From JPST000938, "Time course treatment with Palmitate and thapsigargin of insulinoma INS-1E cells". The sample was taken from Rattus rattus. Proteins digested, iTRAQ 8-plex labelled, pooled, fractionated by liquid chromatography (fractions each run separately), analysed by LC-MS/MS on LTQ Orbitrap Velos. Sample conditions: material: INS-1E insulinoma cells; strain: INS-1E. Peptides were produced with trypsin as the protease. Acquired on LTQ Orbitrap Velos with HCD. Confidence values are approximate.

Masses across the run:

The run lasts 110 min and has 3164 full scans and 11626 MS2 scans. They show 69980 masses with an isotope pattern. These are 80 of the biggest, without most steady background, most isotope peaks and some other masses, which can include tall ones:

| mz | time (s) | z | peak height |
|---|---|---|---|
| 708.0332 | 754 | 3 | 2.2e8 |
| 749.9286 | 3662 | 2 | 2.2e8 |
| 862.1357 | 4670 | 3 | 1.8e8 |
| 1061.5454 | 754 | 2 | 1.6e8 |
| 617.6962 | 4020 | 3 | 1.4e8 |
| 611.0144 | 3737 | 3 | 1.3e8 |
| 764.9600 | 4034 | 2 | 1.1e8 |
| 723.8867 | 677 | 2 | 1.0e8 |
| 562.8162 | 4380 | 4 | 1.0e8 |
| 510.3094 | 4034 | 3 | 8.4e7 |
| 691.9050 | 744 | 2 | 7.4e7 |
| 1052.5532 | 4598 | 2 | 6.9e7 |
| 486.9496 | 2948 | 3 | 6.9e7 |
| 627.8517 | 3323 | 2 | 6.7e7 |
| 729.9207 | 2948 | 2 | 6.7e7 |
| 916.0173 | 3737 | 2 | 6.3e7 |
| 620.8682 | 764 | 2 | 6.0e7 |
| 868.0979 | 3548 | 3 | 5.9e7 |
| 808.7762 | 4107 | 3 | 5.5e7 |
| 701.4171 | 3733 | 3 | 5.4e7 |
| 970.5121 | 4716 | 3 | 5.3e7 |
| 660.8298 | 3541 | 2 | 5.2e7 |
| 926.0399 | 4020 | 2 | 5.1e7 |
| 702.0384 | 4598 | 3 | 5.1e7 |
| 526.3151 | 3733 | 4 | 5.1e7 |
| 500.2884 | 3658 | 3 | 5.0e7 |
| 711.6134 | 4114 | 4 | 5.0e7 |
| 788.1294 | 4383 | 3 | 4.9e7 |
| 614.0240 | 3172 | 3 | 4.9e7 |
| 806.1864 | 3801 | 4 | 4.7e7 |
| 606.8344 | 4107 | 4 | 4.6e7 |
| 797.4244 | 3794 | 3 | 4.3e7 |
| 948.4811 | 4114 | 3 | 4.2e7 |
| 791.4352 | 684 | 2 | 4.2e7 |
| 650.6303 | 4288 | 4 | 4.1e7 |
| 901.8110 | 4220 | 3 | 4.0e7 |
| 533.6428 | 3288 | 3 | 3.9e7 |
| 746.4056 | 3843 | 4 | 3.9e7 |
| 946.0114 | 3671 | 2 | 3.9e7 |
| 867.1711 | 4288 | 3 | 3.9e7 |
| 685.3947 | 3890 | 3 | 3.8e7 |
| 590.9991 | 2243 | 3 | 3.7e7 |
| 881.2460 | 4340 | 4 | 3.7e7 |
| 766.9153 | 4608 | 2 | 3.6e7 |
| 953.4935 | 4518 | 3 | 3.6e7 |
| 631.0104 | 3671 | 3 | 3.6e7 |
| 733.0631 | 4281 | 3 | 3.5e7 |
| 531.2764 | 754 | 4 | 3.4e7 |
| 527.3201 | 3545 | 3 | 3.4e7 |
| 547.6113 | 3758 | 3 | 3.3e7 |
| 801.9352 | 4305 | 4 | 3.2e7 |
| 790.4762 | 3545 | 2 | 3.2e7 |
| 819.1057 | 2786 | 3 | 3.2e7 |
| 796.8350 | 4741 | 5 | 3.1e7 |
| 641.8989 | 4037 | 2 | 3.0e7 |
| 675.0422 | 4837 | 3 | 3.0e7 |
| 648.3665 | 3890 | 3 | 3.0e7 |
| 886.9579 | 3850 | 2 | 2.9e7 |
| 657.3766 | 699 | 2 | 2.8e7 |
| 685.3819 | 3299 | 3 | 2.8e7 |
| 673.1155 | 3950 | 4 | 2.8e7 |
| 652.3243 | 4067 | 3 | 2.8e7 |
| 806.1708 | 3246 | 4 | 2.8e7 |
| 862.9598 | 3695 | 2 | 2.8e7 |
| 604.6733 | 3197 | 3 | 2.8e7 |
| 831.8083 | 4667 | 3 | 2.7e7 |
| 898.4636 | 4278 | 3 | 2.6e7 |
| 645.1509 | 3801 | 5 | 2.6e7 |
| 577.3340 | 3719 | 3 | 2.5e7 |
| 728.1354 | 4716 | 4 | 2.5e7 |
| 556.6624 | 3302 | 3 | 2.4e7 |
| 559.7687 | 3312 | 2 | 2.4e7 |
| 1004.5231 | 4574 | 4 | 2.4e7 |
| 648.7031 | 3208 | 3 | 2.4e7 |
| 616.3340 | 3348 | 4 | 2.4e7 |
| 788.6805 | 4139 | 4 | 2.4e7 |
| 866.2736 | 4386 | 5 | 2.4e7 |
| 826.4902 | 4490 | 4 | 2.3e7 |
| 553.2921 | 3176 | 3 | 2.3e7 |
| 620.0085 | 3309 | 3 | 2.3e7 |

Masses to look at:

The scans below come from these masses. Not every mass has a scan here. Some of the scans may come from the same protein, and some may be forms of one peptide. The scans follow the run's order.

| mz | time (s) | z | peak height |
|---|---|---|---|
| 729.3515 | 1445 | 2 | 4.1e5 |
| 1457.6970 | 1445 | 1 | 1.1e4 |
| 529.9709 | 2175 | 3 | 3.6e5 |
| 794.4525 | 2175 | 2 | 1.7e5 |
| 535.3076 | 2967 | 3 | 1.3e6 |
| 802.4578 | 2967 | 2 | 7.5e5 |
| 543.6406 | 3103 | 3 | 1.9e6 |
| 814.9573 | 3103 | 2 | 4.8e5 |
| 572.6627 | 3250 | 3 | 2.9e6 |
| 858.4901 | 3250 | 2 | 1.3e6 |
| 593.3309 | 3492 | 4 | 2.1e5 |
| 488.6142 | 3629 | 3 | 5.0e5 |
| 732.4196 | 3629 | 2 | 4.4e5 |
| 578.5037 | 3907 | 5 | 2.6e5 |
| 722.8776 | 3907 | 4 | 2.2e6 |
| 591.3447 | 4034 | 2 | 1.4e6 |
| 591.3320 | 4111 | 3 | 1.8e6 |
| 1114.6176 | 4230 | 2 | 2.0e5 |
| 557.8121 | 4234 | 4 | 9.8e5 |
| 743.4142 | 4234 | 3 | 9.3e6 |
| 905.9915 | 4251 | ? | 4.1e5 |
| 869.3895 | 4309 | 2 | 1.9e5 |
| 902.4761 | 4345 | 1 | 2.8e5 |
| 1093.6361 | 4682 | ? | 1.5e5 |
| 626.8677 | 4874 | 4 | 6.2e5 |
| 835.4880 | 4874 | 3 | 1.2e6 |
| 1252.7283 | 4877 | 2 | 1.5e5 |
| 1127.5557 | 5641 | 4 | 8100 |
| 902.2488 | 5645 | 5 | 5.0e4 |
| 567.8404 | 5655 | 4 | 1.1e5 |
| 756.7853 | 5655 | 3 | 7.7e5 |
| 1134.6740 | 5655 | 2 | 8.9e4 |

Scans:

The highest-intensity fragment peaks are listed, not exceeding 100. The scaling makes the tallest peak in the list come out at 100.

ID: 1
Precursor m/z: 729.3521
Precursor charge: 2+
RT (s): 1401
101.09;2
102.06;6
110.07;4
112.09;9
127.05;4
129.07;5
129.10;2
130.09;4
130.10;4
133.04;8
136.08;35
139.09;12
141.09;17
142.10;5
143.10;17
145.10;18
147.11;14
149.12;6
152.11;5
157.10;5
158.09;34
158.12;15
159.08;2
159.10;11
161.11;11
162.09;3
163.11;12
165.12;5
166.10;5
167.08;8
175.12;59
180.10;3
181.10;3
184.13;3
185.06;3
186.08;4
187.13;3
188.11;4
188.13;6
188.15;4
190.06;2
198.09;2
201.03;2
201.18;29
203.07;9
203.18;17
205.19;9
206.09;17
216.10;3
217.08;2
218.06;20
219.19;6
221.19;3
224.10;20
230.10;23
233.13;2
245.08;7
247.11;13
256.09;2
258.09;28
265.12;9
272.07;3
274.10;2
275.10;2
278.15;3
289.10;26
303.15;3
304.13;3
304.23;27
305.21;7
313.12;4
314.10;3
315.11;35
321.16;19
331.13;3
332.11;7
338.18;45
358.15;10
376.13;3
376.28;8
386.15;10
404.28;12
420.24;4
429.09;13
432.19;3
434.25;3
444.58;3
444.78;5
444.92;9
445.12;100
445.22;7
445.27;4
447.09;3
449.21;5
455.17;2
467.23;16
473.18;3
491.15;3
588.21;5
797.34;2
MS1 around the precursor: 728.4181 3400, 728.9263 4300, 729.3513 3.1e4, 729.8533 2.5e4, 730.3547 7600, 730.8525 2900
Possible identities:
1. [iTRAQ8plex]-VPC[Carbamidomethyl]GASDEYR, near certain
From: AP-3 complex subunit beta (Ap3b2, A0ABK0LE23, Rattus norvegicus)
Explained peaks:
y(1): 175.12
y(2): 338.18
y(3): 467.23
y(7): 797.34
b(1): 404.28
y(1)-NH3: 158.09
y(2)-NH3: 321.16
y(3)-H2O: 449.21
a(1): 376.28
int GAS-H2O: 198.09
int GAS: 216.10
int ASD-H2O: 256.09
int ASD: 274.10
int C[Carbamidomethyl]GA: 289.10
int SDE-H2O: 314.10
int PC[Carbamidomethyl]G: 315.11
int GASD: 331.13
int SDE: 332.11
int C[Carbamidomethyl]GAS: 376.13
int PC[Carbamidomethyl]GA: 386.15
int PC[Carbamidomethyl]GAS: 473.18
int PC[Carbamidomethyl]GASD: 588.21
immonium E: 102.06
immonium R-NH3: 112.09
immonium C(cam): 133.04
immonium Y: 136.08
cleaved tag: 305.21

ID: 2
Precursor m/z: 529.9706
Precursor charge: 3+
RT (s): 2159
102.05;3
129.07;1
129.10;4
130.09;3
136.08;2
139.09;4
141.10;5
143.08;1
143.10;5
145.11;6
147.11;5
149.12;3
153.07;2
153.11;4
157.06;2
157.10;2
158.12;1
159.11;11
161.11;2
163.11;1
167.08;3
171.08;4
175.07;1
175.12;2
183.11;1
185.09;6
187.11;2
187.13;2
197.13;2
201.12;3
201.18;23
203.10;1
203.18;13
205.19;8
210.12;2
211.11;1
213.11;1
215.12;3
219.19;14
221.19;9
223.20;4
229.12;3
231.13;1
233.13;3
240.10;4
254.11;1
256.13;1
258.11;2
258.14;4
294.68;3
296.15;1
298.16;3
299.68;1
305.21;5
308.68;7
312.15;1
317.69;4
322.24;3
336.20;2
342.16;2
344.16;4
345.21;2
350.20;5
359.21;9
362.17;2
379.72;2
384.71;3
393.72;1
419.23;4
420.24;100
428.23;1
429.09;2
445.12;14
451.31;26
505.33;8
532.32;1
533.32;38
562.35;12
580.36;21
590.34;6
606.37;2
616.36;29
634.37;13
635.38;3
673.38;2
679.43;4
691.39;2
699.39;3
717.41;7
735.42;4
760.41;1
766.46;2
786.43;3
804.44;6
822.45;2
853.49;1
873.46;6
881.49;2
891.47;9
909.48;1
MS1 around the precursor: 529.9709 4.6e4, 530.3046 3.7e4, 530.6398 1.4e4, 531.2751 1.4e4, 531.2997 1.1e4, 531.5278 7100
Possible identities:
1. [iTRAQ8plex]-DLTTSSVEK[iTRAQ8plex], near certain
From: Microtubule-associated protein 1B (Map1b, P15205, Rattus norvegicus)
Explained peaks:
y(1): 451.31
y(2): 580.36
y(3): 679.43
y(4): 766.46
y(5): 853.49
b(1): 420.24
b(2): 533.32
b(3): 634.37
b(4): 735.42
b(5): 822.45
b(6): 909.48
y(2)-H2O: 562.35
b(3)-H2O: 616.36
b(4)-H2O: 717.41
b(5)-H2O: 804.44
b(6)-H2O: 891.47
a(2): 505.33
a(3): 606.37
a(6): 881.49
int SS-H2O: 157.06
int SV-CO: 159.11
int SS: 175.07
int TT-H2O: 185.09
int SV: 187.11
int VE-CO: 201.12
int TT: 203.10
int VE-H2O: 211.11
int VE: 229.12
immonium E: 102.05
cleaved tag: 305.21
b(3) M+1: 635.38

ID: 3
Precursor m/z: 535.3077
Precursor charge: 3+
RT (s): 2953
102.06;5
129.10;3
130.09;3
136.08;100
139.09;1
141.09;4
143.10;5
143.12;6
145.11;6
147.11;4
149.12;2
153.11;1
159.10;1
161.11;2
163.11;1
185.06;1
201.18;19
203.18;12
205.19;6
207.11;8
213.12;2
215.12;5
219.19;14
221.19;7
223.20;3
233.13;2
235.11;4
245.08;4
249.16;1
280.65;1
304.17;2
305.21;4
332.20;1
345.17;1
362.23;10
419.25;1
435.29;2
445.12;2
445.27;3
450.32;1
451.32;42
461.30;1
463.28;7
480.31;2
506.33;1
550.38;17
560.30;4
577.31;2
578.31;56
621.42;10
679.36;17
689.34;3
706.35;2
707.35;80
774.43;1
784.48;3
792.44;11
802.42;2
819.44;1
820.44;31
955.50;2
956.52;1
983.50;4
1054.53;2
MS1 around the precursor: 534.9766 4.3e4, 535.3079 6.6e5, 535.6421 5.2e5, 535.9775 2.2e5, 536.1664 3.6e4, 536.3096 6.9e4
Possible identities:
1. [iTRAQ8plex]-GTDELYAVK[iTRAQ8plex], near certain
From: Protein kinase C beta type (Prkcb, P68403, Rattus norvegicus)
Explained peaks:
y(1): 451.32
y(2): 550.38
y(3): 621.42
y(4): 784.48
b(1): 362.23
b(2): 463.28
b(3): 578.31
b(4): 707.35
b(5): 820.44
b(6): 983.50
b(7): 1054.53
b(2)-H2O: 445.27
b(3)-H2O: 560.30
b(4)-H2O: 689.34
b(5)-H2O: 802.42
a(2): 435.29
a(4): 679.36
a(5): 792.44
a(6): 955.50
int YA-CO: 207.11
int YA: 235.11
int DE: 245.08
immonium E: 102.06
immonium Y: 136.08
cleaved tag: 305.21

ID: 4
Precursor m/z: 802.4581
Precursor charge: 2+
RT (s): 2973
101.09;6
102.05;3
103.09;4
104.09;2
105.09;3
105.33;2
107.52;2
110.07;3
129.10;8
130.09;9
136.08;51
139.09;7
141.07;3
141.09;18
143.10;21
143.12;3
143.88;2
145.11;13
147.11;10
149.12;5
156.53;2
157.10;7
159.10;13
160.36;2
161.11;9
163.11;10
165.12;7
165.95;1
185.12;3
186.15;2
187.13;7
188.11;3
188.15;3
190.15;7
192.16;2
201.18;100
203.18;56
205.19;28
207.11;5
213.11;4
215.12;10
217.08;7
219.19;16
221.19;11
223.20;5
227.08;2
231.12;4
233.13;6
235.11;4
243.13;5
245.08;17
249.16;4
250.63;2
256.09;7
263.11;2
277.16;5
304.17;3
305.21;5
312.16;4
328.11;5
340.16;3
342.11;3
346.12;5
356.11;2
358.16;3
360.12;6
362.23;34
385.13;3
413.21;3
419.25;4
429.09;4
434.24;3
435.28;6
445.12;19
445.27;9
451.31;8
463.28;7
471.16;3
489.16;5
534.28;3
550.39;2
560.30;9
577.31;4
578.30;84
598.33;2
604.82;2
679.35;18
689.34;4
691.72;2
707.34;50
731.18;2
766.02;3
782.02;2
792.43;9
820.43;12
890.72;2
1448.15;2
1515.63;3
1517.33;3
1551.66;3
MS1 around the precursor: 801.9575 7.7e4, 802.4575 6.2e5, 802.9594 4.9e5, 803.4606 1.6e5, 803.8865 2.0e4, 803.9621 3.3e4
Same neutral mass as scan 3, in a different charge state and at about the same time. Recurring here: scan 3's b(1), b(2), b(3), b(4), b(5) and y(1).
Possible identities:
1. [iTRAQ8plex]-GTDELYAVK[iTRAQ8plex], near certain
From: Protein kinase C beta type (Prkcb, P68403, Rattus norvegicus)
Explained peaks:
y(1): 451.31
b(1): 362.23
b(2): 463.28
b(3): 578.30
b(4): 707.34
b(5): 820.43
b(2)-H2O: 445.27
b(3)-H2O: 560.30
b(4)-H2O: 689.34
a(2): 435.28
a(4): 679.35
a(5): 792.43
int TDE-H2O: 328.11
int TDE: 346.12
int DEL: 358.16
immonium E: 102.05
immonium Y: 136.08
cleaved tag: 305.21

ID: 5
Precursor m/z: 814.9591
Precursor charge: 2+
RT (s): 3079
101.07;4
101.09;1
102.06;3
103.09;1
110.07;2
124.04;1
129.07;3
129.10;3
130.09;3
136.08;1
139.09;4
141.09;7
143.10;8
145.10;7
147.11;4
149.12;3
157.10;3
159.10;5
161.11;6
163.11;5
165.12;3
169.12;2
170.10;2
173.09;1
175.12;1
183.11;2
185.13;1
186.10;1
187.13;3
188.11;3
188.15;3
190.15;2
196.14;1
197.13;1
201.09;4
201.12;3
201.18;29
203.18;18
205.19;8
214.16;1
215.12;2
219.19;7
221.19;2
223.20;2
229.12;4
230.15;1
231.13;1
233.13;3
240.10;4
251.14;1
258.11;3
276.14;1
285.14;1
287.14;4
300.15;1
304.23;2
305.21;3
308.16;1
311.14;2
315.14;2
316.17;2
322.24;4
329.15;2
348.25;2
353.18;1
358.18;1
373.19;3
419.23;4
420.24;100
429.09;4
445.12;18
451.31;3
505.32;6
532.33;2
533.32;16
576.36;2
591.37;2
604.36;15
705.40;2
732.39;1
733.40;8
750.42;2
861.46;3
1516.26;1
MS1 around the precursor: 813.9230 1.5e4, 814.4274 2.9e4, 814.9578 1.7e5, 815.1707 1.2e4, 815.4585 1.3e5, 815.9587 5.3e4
Possible identities:
1. [iTRAQ8plex]-DIAEQLGM[Oxidation]K[iTRAQ8plex], near certain
From: NADH dehydrogenase [ubiquinone] 1 alpha subcomplex subunit 10, mitochondrial (Ndufa10, Q561S0, Rattus norvegicus)
Explained peaks:
y(1): 451.31
b(1): 420.24
b(2): 533.32
b(3): 604.36
b(4): 733.40
b(5): 861.46
y(3)-CH4SO: 591.37
a(2): 505.32
a(3): 576.36
a(4): 705.40
int AEQ-H2O: 311.14
int AEQ: 329.15
immonium Q: 101.07
immonium E: 102.06
cleaved tag: 305.21

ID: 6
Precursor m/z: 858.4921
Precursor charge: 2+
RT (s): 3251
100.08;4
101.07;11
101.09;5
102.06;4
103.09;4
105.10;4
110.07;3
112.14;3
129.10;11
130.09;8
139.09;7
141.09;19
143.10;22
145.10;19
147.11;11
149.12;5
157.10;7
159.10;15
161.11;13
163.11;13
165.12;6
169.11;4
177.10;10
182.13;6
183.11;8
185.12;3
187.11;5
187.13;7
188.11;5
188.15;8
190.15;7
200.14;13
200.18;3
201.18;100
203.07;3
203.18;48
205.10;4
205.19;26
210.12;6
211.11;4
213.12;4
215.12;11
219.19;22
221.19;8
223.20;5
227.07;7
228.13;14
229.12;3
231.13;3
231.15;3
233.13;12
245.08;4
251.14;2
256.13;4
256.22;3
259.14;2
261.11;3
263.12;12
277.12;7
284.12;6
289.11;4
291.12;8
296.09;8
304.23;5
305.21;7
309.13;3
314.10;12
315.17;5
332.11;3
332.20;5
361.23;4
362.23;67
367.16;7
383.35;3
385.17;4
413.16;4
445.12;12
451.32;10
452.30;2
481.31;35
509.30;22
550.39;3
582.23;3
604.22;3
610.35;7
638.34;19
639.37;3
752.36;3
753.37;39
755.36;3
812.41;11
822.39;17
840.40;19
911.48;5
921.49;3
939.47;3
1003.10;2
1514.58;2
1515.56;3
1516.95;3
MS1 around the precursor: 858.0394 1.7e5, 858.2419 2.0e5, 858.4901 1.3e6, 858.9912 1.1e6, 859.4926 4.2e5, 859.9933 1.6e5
Possible identities:
1. [iTRAQ8plex]-GFEDSVQVVK[iTRAQ8plex], near certain
From: Similar to human chromosome 5 open reading frame 15 (C10h5orf15, D3ZQ77, Rattus norvegicus)
Explained peaks:
y(1): 451.32
y(2): 550.39
b(1): 362.23
b(2): 509.30
b(3): 638.34
b(4): 753.37
b(5): 840.40
b(6): 939.47
b(5)-H2O: 822.39
a(2): 481.31
a(3): 610.35
a(5): 812.41
a(6): 911.48
int EDS-H2O: 314.10
int SVQ: 315.17
int EDS: 332.11
immonium Q: 101.07
immonium E: 102.06
cleaved tag: 305.21

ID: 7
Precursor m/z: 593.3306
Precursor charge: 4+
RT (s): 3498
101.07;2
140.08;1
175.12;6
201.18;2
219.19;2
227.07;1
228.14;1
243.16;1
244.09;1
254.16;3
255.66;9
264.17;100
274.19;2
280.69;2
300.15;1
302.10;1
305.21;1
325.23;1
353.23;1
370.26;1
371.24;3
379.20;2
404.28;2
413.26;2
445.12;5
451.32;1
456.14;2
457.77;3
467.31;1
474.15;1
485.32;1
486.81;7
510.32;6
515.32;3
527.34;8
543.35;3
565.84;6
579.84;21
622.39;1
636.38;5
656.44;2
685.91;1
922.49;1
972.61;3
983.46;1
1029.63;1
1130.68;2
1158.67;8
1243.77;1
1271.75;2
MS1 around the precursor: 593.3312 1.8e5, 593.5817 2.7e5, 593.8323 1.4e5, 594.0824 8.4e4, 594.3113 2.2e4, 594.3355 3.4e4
Possible identities:
1. [iTRAQ8plex]-VRILAN[Deamidated]GEIVQDDDPRVR, very likely
From: Similar to RIKEN cDNA 2010107G23 (Predicted), isoform CRA_a (Fam241b, F7EPJ6, Rattus norvegicus)
Explained peaks:
y(1): 175.12
y(2): 274.19
y(4): 527.34
y(4)^2: 264.17
y(6)^2: 379.20
b(1): 404.28
b(2)^2: 280.69
b(6): 972.61
b(6)^2: 486.81
b(7): 1029.63
b(7)^2: 515.32
b(8): 1158.67
b(8)^2: 579.84
b(9): 1271.75
b(9)^2: 636.38
b(10)^2: 685.91
b(14)^2: 922.49
y(3)-NH3: 413.26
y(4)-NH3: 510.32
y(4)-NH3^2: 255.66
y(8)-NH3: 983.46
b(2)-NH3: 543.35
b(3)-NH3: 656.44
a(8): 1130.68
a(9): 1243.77
int VQ: 228.14
int QD: 244.09
int PR: 254.16
int LAN[Deamidated]: 300.15
int N[Deamidated]GE: 302.10
int PRV: 353.23
int QDDD: 474.15
immonium Q: 101.07
cleaved tag: 305.21

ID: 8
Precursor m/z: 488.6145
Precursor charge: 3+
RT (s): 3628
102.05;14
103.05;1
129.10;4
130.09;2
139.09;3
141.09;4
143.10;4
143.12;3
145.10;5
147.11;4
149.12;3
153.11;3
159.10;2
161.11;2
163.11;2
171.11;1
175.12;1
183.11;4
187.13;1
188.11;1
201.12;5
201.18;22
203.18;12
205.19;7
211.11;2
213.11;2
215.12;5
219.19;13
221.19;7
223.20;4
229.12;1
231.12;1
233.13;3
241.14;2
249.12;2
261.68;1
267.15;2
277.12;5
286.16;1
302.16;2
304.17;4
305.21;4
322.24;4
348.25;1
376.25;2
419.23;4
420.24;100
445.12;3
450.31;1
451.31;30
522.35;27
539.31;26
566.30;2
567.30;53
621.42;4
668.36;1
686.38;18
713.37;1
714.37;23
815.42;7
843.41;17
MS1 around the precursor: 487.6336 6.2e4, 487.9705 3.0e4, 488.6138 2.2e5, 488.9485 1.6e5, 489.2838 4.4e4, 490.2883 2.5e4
Possible identities:
1. [iTRAQ8plex]-DFFEVAK[iTRAQ8plex], near certain
From: Exocyst complex component 1 (Exoc1, A0A8I5ZLJ5, Rattus norvegicus)
Explained peaks:
y(1): 451.31
y(2): 522.35
y(2)^2: 261.68
y(3): 621.42
b(1): 420.24
b(2): 567.30
b(3): 714.37
b(4): 843.41
a(2): 539.31
a(3): 686.38
a(4): 815.42
int VA-CO: 143.12
int VA: 171.11
int EV-CO: 201.12
int EV-H2O: 211.11
int EV: 229.12
int FE-CO: 249.12
int FE: 277.12
immonium E: 102.05
cleaved tag: 305.21

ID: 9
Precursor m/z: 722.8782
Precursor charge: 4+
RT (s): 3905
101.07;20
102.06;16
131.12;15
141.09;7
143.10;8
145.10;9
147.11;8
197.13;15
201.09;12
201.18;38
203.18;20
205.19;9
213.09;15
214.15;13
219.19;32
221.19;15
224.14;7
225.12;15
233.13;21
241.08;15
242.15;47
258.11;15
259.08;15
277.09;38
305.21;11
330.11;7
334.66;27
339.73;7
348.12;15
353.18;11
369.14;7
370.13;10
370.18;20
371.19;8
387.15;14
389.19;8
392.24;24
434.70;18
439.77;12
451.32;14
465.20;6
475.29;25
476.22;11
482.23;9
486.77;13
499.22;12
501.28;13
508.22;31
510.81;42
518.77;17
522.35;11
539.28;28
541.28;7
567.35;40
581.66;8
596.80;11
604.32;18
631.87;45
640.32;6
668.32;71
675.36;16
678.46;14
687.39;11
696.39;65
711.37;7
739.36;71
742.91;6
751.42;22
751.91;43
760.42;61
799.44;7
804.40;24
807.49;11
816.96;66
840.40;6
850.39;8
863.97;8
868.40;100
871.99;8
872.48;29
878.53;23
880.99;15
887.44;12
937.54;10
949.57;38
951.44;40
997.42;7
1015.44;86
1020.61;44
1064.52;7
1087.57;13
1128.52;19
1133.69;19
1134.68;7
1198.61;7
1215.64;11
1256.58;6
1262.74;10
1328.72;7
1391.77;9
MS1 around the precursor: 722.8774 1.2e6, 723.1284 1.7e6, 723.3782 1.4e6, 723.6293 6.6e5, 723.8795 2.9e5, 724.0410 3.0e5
Possible identities:
1. [iTRAQ8plex]-SM[Oxidation]EAEM[Oxidation]IQLQEELAAAERAK[iTRAQ8plex], near certain
From: Myosin-9 (Myh9, Q62812, Rattus norvegicus)
Explained peaks:
y(1): 451.32
y(2): 522.35
y(3): 678.46
y(3)^2: 339.73
y(4): 807.49
y(5): 878.53
y(5)^2: 439.77
y(6): 949.57
y(6)^2: 475.29
y(7): 1020.61
y(7)^2: 510.81
y(8): 1133.69
y(8)^2: 567.35
y(9): 1262.74
y(9)^2: 631.87
y(10): 1391.77
y(10)^2: 696.39
y(11)^2: 760.42
y(12)^2: 816.96
y(13)^2: 880.99
y(14)^2: 937.54
b(1): 392.24
b(2): 539.28
b(3): 668.32
b(4): 739.36
b(5): 868.40
b(6): 1015.44
b(7): 1128.52
b(8): 1256.58
y(10)-H2O^2: 687.39
y(11)-H2O^2: 751.42
y(11)-NH3^2: 751.91
y(13)-H2O^2: 871.99
y(13)-NH3^2: 872.48
b(3)-CH4SO: 604.32
b(4)-CH4SO: 675.36
b(5)-CH4SO: 804.40
b(5)-H2O: 850.39
b(6)-CH4SO: 951.44
b(6)-H2O: 997.42
b(7)-CH4SO: 1064.52
a(3): 640.32
a(4): 711.37
a(5): 840.40
int EA: 201.09
int IQ-CO: 214.15
int IQ: 242.15
int QE: 258.11
int M[Oxidation]E-H2O: 259.08
int M[Oxidation]E: 277.09
int M[Oxidation]EA-H2O: 330.11
int M[Oxidation]EA: 348.12
int LQE-H2O: 353.18
int QEE-H2O: 369.14
int LQE: 371.19
int QEE: 387.15
int M[Oxidation]IQ: 389.19
immonium Q: 101.07
immonium E: 102.06
cleaved tag: 305.21
y(8) M+1: 1134.68

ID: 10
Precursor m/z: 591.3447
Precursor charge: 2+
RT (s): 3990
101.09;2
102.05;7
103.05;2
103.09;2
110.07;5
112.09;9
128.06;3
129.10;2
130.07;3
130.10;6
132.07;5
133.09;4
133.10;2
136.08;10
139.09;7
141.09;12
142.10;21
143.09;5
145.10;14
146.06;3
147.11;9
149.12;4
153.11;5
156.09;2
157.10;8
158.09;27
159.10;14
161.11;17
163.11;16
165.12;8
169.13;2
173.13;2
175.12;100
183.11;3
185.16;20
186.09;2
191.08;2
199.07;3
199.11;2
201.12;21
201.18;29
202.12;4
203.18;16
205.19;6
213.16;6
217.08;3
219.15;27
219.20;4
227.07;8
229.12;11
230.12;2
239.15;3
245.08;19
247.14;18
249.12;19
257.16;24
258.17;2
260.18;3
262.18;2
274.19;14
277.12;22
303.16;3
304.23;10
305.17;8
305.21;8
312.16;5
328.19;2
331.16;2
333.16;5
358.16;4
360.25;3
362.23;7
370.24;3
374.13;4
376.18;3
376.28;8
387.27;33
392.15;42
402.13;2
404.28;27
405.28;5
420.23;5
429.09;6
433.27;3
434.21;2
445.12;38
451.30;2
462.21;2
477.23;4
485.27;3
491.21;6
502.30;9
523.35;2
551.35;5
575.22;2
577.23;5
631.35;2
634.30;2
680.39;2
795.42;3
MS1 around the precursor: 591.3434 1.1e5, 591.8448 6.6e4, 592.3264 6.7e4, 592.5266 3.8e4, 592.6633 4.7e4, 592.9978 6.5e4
Possible identities:
1. [iTRAQ8plex]-VFEDIVR, near certain
From: Inositol polyphosphate 5-phosphatase OCRL (Ocrl, D3ZGS3, Rattus norvegicus)
Explained peaks:
y(1): 175.12
y(2): 274.19
y(3): 387.27
y(4): 502.30
b(1): 404.28
b(2): 551.35
b(3): 680.39
b(4): 795.42
y(1)-NH3: 158.09
y(2)-NH3: 257.16
y(3)-NH3: 370.24
y(4)-NH3: 485.27
a(2): 523.35
int DIV: 328.19
int EDI: 358.16
int FED-H2O: 374.13
int FED: 392.15
immonium E: 102.05
immonium R-NH3: 112.09
cleaved tag: 305.21
b(1) M+1: 405.28

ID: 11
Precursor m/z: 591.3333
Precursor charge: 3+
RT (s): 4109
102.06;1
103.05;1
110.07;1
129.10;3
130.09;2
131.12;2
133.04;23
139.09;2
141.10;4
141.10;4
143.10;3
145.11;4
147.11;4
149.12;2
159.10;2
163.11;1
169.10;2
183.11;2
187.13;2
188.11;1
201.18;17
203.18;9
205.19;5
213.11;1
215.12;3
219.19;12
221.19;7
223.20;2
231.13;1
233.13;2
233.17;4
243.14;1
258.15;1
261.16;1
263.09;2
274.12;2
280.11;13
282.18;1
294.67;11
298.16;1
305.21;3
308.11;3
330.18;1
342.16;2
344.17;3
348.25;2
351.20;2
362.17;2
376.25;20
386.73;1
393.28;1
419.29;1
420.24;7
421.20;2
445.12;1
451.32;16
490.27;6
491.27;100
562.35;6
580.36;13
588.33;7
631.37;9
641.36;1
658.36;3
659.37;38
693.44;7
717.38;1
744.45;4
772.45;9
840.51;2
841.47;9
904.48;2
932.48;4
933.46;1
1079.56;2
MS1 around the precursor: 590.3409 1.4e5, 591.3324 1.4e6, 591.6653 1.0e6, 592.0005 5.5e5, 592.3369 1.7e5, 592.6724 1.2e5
Possible identities:
1. [iTRAQ8plex]-ADPALC[Carbamidomethyl]FLEK[iTRAQ8plex], near certain
From: Chromodomain-helicase-DNA-binding protein 8 (Chd8, Q9JIX5, Rattus norvegicus) (or a close relative)
Explained peaks:
y(1): 451.32
y(2): 580.36
y(3): 693.44
y(4): 840.51
y(8)^2: 641.36
b(1): 376.25
b(2): 491.27
b(3): 588.33
b(4): 659.37
b(5): 772.45
b(6): 932.48
b(7): 1079.56
y(2)-H2O: 562.35
a(1): 348.25
a(4): 631.37
a(5): 744.45
a(6): 904.48
int PA-CO: 141.10
int PA: 169.10
int FL-CO: 233.17
int LE: 243.14
int FL: 261.16
int LC[Carbamidomethyl]: 274.12
int C[Carbamidomethyl]F-CO: 280.11
int PAL: 282.18
int C[Carbamidomethyl]F: 308.11
immonium E: 102.06
immonium C(cam): 133.04
cleaved tag: 305.21

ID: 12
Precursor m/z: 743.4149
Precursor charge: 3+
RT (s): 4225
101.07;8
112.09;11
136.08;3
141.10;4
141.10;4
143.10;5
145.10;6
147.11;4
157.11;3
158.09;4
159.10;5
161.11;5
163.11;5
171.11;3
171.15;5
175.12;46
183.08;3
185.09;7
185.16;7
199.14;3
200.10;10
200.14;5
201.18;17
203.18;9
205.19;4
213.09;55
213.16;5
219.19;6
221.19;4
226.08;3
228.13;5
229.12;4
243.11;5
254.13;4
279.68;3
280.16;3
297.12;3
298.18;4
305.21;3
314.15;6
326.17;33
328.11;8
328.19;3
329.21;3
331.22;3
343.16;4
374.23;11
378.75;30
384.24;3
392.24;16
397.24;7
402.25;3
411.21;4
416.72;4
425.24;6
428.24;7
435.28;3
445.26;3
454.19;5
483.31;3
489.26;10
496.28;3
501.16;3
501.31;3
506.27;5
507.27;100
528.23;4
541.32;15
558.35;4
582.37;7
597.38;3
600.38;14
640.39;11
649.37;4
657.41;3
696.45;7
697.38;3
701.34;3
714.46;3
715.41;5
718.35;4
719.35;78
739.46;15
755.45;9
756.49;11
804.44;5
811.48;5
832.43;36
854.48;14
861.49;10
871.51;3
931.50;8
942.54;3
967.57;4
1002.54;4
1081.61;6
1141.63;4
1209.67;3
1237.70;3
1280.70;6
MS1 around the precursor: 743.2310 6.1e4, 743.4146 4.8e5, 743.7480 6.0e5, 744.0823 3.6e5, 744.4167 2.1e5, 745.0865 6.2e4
Possible identities:
1. [iTRAQ8plex]-SDPDLVAQNIDVVLNRR, near certain
From: Nuclear RNA export factor 1 (Nxf1, O88984, Rattus norvegicus)
Explained peaks:
y(1): 175.12
y(2): 331.22
y(3): 445.26
y(4): 558.35
y(4)^2: 279.68
y(5): 657.41
y(5)^2: 329.21
y(6): 756.49
y(6)^2: 378.75
y(7): 871.51
y(11)^2: 649.37
y(13)^2: 755.45
y(15)^2: 861.49
b(1): 392.24
b(2): 507.27
b(4): 719.35
b(5): 832.43
b(6): 931.50
b(7): 1002.54
y(1)-H2O: 157.11
y(1)-NH3: 158.09
y(3)-NH3: 428.24
y(4)-NH3: 541.32
y(5)-NH3: 640.39
y(6)-NH3: 739.46
y(7)-NH3: 854.48
y(8)-NH3: 967.57
y(9)-NH3: 1081.61
y(10)-NH3: 1209.67
y(11)-NH3: 1280.70
y(14)-NH3^2: 804.44
b(2)-H2O: 489.26
b(4)-H2O: 701.34
int VA: 171.11
int VV-CO: 171.15
int DP-CO: 185.09
int LV-CO: 185.16
int VV: 199.14
int AQ: 200.10
int NI-CO: 200.14
int DP: 213.09
int LV: 213.16
int NI: 228.13
int DL: 229.12
int QN: 243.11
int AQN: 314.15
int PDL: 326.17
int DPD: 328.11
int DLV: 328.19
int NID: 343.16
int LNR: 384.24
int PDLV: 425.24
int VLNR: 483.31
int PDLVA: 496.28
immonium Q: 101.07
immonium R-NH3: 112.09
cleaved tag: 305.21

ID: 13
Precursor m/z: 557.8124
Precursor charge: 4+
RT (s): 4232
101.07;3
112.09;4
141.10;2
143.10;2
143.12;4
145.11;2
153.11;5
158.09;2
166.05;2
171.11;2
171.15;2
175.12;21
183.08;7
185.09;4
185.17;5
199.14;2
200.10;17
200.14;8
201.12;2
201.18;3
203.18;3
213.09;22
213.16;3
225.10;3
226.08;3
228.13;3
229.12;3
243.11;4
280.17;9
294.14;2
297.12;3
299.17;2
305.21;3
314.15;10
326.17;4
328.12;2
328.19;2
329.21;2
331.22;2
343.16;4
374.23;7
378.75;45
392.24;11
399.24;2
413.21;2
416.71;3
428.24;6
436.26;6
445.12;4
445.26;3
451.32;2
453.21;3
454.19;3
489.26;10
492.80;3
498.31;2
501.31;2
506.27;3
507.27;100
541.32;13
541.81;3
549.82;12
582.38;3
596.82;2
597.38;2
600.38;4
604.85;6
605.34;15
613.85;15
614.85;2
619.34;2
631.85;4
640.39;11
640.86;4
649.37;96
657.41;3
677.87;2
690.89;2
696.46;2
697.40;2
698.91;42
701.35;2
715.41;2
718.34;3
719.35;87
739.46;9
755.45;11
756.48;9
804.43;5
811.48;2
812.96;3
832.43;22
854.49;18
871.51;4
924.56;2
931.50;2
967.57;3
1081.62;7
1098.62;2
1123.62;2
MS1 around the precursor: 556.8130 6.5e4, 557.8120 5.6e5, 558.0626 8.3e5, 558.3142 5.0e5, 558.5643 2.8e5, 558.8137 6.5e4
Same neutral mass as scan 12, at another charge and at about the same time. Shared peaks include scan 12's y(3), y(5), y(5)^2, y(6), y(6)^2, y(7), y(11)^2 and y(13)^2.
Possible identities:
1. [iTRAQ8plex]-SDPDLVAQNIDVVLNRR, near certain
From: Nuclear RNA export factor 1 (Nxf1, O88984, Rattus norvegicus)
Explained peaks:
y(1): 175.12
y(2): 331.22
y(3): 445.26
y(5): 657.41
y(5)^2: 329.21
y(6): 756.48
y(6)^2: 378.75
y(7): 871.51
y(7)^2: 436.26
y(8)^2: 492.80
y(9)^2: 549.82
y(10)^2: 613.85
y(11)^2: 649.37
y(12)^2: 698.91
y(13)^2: 755.45
y(14)^2: 812.96
b(1): 392.24
b(2): 507.27
b(4): 719.35
b(5): 832.43
b(6): 931.50
y(1)-NH3: 158.09
y(3)-NH3: 428.24
y(4)-NH3: 541.32
y(5)-NH3: 640.39
y(6)-NH3: 739.46
y(7)-NH3: 854.49
y(8)-NH3: 967.57
y(9)-NH3: 1081.62
y(10)-H2O^2: 604.85
y(10)-NH3^2: 605.34
y(11)-NH3^2: 640.86
b(2)-H2O: 489.26
b(4)-H2O: 701.35
a(5): 804.43
int VA-CO: 143.12
int VA: 171.11
int VV-CO: 171.15
int DP-CO: 185.09
int LV-CO: 185.17
int VV: 199.14
int AQ: 200.10
int NI-CO: 200.14
int DL-CO: 201.12
int DP: 213.09
int LV: 213.16
int NI: 228.13
int DL: 229.12
int QN: 243.11
int VAQ: 299.17
int AQN: 314.15
int PDL: 326.17
int DPD: 328.12
int DLV: 328.19
int NID: 343.16
int VAQN: 413.21
immonium Q: 101.07
immonium R-NH3: 112.09
cleaved tag: 305.21

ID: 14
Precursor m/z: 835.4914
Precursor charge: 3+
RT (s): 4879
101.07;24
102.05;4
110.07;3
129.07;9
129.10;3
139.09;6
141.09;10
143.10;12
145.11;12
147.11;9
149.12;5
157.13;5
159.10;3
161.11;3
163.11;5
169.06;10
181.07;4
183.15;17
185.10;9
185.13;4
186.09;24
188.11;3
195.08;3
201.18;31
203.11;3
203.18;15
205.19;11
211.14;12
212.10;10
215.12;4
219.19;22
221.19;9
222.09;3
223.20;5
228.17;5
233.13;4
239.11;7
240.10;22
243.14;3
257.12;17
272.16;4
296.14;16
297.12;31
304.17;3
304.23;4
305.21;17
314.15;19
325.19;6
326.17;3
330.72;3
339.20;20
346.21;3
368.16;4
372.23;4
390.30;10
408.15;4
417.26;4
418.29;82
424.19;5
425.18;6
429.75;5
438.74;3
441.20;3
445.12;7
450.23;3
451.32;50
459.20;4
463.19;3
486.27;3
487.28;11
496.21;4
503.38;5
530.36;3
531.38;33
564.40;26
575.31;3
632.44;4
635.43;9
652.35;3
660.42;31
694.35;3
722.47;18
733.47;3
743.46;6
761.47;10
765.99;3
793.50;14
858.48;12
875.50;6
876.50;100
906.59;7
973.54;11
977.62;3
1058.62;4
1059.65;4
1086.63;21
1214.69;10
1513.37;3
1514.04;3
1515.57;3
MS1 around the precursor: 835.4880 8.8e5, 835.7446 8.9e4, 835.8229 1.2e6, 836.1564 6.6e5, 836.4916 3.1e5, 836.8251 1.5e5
Possible identities:
1. [iTRAQ8plex]-ILETDPLQQGQALASALK[iTRAQ8plex], near certain
From: G protein nucleolar 3 like (Gnl3l, D3ZMZ9, Rattus norvegicus)
Explained peaks:
y(1): 451.32
y(2): 564.40
y(3): 635.43
y(4): 722.47
y(5): 793.50
y(6): 906.59
y(7): 977.62
b(1): 418.29
b(2): 531.38
b(3): 660.42
b(4): 761.47
b(5): 876.50
b(6): 973.54
b(7): 1086.63
b(8): 1214.69
b(4)-H2O: 743.46
b(5)-H2O: 858.48
a(1): 390.30
a(2): 503.38
a(4): 733.47
a(7): 1058.62
int AL-CO: 157.13
int PL-CO: 183.15
int AL: 185.13
int QG: 186.09
int PL: 211.14
int LE: 243.14
int QQ: 257.12
int LAS: 272.16
int QQG: 314.15
int DPL: 326.17
int PLQ: 339.20
int LETD: 459.20
immonium Q: 101.07
immonium E: 102.05
cleaved tag: 305.21

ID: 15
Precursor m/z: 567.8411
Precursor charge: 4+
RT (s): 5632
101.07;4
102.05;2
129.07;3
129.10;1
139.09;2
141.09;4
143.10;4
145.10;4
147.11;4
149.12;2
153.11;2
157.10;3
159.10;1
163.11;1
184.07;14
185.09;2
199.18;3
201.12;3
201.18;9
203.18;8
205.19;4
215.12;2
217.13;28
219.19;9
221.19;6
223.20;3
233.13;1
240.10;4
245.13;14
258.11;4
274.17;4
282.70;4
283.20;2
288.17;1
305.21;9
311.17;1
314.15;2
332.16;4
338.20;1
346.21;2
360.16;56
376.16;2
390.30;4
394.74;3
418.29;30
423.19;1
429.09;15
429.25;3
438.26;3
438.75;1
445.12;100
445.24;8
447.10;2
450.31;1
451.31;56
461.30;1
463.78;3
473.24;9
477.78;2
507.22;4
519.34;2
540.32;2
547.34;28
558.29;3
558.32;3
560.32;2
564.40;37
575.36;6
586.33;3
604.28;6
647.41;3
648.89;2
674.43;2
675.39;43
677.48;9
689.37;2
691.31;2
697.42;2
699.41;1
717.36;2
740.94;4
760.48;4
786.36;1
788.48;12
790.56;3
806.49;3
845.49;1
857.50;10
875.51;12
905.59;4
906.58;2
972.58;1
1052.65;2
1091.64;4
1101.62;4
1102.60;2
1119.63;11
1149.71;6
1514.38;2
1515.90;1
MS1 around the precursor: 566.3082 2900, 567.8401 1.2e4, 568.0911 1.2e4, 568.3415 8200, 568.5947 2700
Possible identities:
1. [iTRAQ8plex]-IEQLSPFPFDLLLK[iTRAQ8plex], near certain
From: 2-oxoglutarate dehydrogenase complex component E1 (Ogdh, Q5XI78, Rattus norvegicus)
Explained peaks:
y(1): 451.31
y(2): 564.40
y(2)^2: 282.70
y(3): 677.48
y(4): 790.56
y(5): 905.59
y(6): 1052.65
y(7): 1149.71
y(7)^2: 575.36
y(8)^2: 648.89
y(9)^2: 697.42
y(10)^2: 740.94
b(1): 418.29
b(2): 547.34
b(3): 675.39
b(4): 788.48
b(5): 875.51
b(6): 972.58
b(7): 1119.63
b(5)-H2O: 857.50
b(7)-H2O: 1101.62
b(7)-NH3: 1102.60
a(1): 390.30
a(2): 519.34
a(3): 647.41
a(4): 760.48
a(7): 1091.64
int SP-CO: 157.10
int SP: 185.09
int LS: 201.12
int PF-CO: 217.13
int EQ-H2O: 240.10
int PF: 245.13
int EQ: 258.11
int SPF-H2O: 314.15
int SPF: 332.16
int PFD: 360.16
int LSPF: 445.24
int PFDL: 473.24
int FPFD: 507.22
int PFDLL: 586.33
int PFPFD: 604.28
int PFDLLL: 699.41
int PFPFDL: 717.36
immonium Q: 101.07
immonium E: 102.05
cleaved tag: 305.21
y(2)^2 M+1: 283.20
y(5) M+1: 906.58

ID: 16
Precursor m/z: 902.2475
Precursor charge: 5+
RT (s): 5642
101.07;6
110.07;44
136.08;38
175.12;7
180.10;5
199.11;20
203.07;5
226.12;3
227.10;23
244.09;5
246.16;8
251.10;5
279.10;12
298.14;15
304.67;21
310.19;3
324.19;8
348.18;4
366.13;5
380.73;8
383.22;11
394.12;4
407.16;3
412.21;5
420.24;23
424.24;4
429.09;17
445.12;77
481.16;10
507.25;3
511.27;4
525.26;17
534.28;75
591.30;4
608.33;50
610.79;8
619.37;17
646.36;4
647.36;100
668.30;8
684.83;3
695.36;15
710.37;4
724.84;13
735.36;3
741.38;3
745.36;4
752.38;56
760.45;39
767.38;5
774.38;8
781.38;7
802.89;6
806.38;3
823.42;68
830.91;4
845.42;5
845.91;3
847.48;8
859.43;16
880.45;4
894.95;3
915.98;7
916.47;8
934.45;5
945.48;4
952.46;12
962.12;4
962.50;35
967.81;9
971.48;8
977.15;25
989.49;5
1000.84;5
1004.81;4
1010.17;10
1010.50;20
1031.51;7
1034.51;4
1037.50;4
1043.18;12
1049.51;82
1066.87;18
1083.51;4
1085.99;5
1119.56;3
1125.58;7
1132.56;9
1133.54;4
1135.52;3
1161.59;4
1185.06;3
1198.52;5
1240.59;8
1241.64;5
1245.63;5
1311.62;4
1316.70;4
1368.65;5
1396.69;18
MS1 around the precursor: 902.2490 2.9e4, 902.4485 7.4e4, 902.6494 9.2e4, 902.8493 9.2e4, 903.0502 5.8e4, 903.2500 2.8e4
Possible identities:
1. [iTRAQ8plex]-DNIISDYDQIIDYVERTFTGEHVVALM[Oxidation]PEAGSPQHAR, near certain
From: Ganglioside-induced differentiation-associated protein 1-like 1 (Gdap1l1, B4F774, Rattus norvegicus)
Explained peaks:
y(1): 175.12
y(2): 246.16
y(3): 383.22
y(4): 511.27
y(5): 608.33
y(5)^2: 304.67
y(6): 695.36
y(6)^2: 348.18
y(7): 752.38
y(8): 823.42
y(8)^2: 412.21
y(9): 952.46
y(10): 1049.51
y(10)^2: 525.26
b(1): 420.24
b(2): 534.28
b(3): 647.36
b(4): 760.45
b(5): 847.48
b(6): 962.50
b(7): 1125.58
b(8): 1240.59
b(9): 1368.65
b(21)^2: 1396.69
b(22)^3: 977.15
b(23)^3: 1010.17
b(24)^3: 1043.18
b(25)^3: 1066.87
y(5)-NH3: 591.30
y(7)-NH3: 735.36
y(8)-NH3: 806.38
y(9)-H2O: 934.45
y(10)-H2O: 1031.51
y(11)-CH4SO: 1132.56
y(12)-CH4SO: 1245.63
y(15)-NH3^2: 781.38
b(6)-NH3: 945.48
a(3): 619.37
int PE-CO: 199.11
int SD: 203.07
int PQ: 226.12
int PE: 227.10
int DQ: 244.09
int DY-CO: 251.10
int DY: 279.10
int PEA: 298.14
int SDY: 366.13
int DYD: 394.12
int YDQ: 407.16
int SDYD: 481.16
immonium Q: 101.07
immonium H: 110.07
immonium Y: 136.08
b(23)^3 M+1: 1010.50

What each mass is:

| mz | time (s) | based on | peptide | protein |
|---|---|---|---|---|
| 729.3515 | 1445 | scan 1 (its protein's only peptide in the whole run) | [iTRAQ8plex]-VPC[Carbamidomethyl]GASDEYR | Ap3b2 (rests on one peptide) |
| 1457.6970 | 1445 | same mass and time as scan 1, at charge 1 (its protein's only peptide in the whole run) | [iTRAQ8plex]-VPC[Carbamidomethyl]GASDEYR | Ap3b2 (rests on one peptide) |
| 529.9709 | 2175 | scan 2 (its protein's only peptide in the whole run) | [iTRAQ8plex]-DLTTSSVEK[iTRAQ8plex] | Map1b (rests on one peptide) |
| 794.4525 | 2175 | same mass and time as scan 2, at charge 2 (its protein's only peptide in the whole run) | [iTRAQ8plex]-DLTTSSVEK[iTRAQ8plex] | Map1b (rests on one peptide) |
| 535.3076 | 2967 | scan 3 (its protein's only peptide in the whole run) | [iTRAQ8plex]-GTDELYAVK[iTRAQ8plex] | Prkcb (rests on one peptide) |
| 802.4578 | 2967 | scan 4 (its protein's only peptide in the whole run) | [iTRAQ8plex]-GTDELYAVK[iTRAQ8plex] | Prkcb (rests on one peptide) |
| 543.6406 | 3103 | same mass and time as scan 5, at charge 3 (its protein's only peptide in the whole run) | [iTRAQ8plex]-DIAEQLGM[Oxidation]K[iTRAQ8plex] | Ndufa10 (rests on one peptide) |
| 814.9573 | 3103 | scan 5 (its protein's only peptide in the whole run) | [iTRAQ8plex]-DIAEQLGM[Oxidation]K[iTRAQ8plex] | Ndufa10 (rests on one peptide) |
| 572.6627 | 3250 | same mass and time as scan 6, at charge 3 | [iTRAQ8plex]-GFEDSVQVVK[iTRAQ8plex] | C10h5orf15 |
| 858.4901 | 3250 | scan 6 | [iTRAQ8plex]-GFEDSVQVVK[iTRAQ8plex] | C10h5orf15 |
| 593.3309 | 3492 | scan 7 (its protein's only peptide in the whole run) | [iTRAQ8plex]-VRILAN[Deamidated]GEIVQDDDPRVR | Fam241b (rests on one peptide) |
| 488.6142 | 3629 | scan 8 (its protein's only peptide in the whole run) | [iTRAQ8plex]-DFFEVAK[iTRAQ8plex] | Exoc1 (rests on one peptide) |
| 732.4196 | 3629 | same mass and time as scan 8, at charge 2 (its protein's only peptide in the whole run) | [iTRAQ8plex]-DFFEVAK[iTRAQ8plex] | Exoc1 (rests on one peptide) |
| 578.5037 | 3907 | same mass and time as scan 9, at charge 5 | [iTRAQ8plex]-SM[Oxidation]EAEM[Oxidation]IQLQEELAAAERAK[iTRAQ8plex] | Myh9 |
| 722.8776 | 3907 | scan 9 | [iTRAQ8plex]-SM[Oxidation]EAEM[Oxidation]IQLQEELAAAERAK[iTRAQ8plex] | Myh9 |
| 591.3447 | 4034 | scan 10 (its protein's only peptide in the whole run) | [iTRAQ8plex]-VFEDIVR | Ocrl (rests on one peptide) |
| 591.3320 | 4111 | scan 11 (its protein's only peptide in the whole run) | [iTRAQ8plex]-ADPALC[Carbamidomethyl]FLEK[iTRAQ8plex] | Chd8 (or a close relative) (rests on one peptide) |
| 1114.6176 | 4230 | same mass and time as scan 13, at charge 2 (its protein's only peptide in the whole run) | [iTRAQ8plex]-SDPDLVAQNIDVVLNRR | Nxf1 (rests on one peptide) |
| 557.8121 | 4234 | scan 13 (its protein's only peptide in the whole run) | [iTRAQ8plex]-SDPDLVAQNIDVVLNRR | Nxf1 (rests on one peptide) |
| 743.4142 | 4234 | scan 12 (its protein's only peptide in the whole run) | [iTRAQ8plex]-SDPDLVAQNIDVVLNRR | Nxf1 (rests on one peptide) |
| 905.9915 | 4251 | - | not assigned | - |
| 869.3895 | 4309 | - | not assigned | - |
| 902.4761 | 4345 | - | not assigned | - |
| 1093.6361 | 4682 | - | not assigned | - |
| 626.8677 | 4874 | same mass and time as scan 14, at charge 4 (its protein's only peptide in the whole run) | [iTRAQ8plex]-ILETDPLQQGQALASALK[iTRAQ8plex] | Gnl3l (rests on one peptide) |
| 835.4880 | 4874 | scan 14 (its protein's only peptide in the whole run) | [iTRAQ8plex]-ILETDPLQQGQALASALK[iTRAQ8plex] | Gnl3l (rests on one peptide) |
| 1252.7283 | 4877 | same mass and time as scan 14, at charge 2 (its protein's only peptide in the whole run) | [iTRAQ8plex]-ILETDPLQQGQALASALK[iTRAQ8plex] | Gnl3l (rests on one peptide) |
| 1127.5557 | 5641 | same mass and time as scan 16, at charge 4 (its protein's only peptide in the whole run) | [iTRAQ8plex]-DNIISDYDQIIDYVERTFTGEHVVALM[Oxidation]PEAGSPQHAR | Gdap1l1 (rests on one peptide) |
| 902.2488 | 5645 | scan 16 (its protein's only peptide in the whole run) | [iTRAQ8plex]-DNIISDYDQIIDYVERTFTGEHVVALM[Oxidation]PEAGSPQHAR | Gdap1l1 (rests on one peptide) |
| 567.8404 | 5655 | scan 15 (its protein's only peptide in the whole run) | [iTRAQ8plex]-IEQLSPFPFDLLLK[iTRAQ8plex] | Ogdh (rests on one peptide) |
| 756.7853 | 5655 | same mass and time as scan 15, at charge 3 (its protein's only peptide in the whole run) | [iTRAQ8plex]-IEQLSPFPFDLLLK[iTRAQ8plex] | Ogdh (rests on one peptide) |
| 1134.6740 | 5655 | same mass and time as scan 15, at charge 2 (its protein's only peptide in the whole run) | [iTRAQ8plex]-IEQLSPFPFDLLLK[iTRAQ8plex] | Ogdh (rests on one peptide) |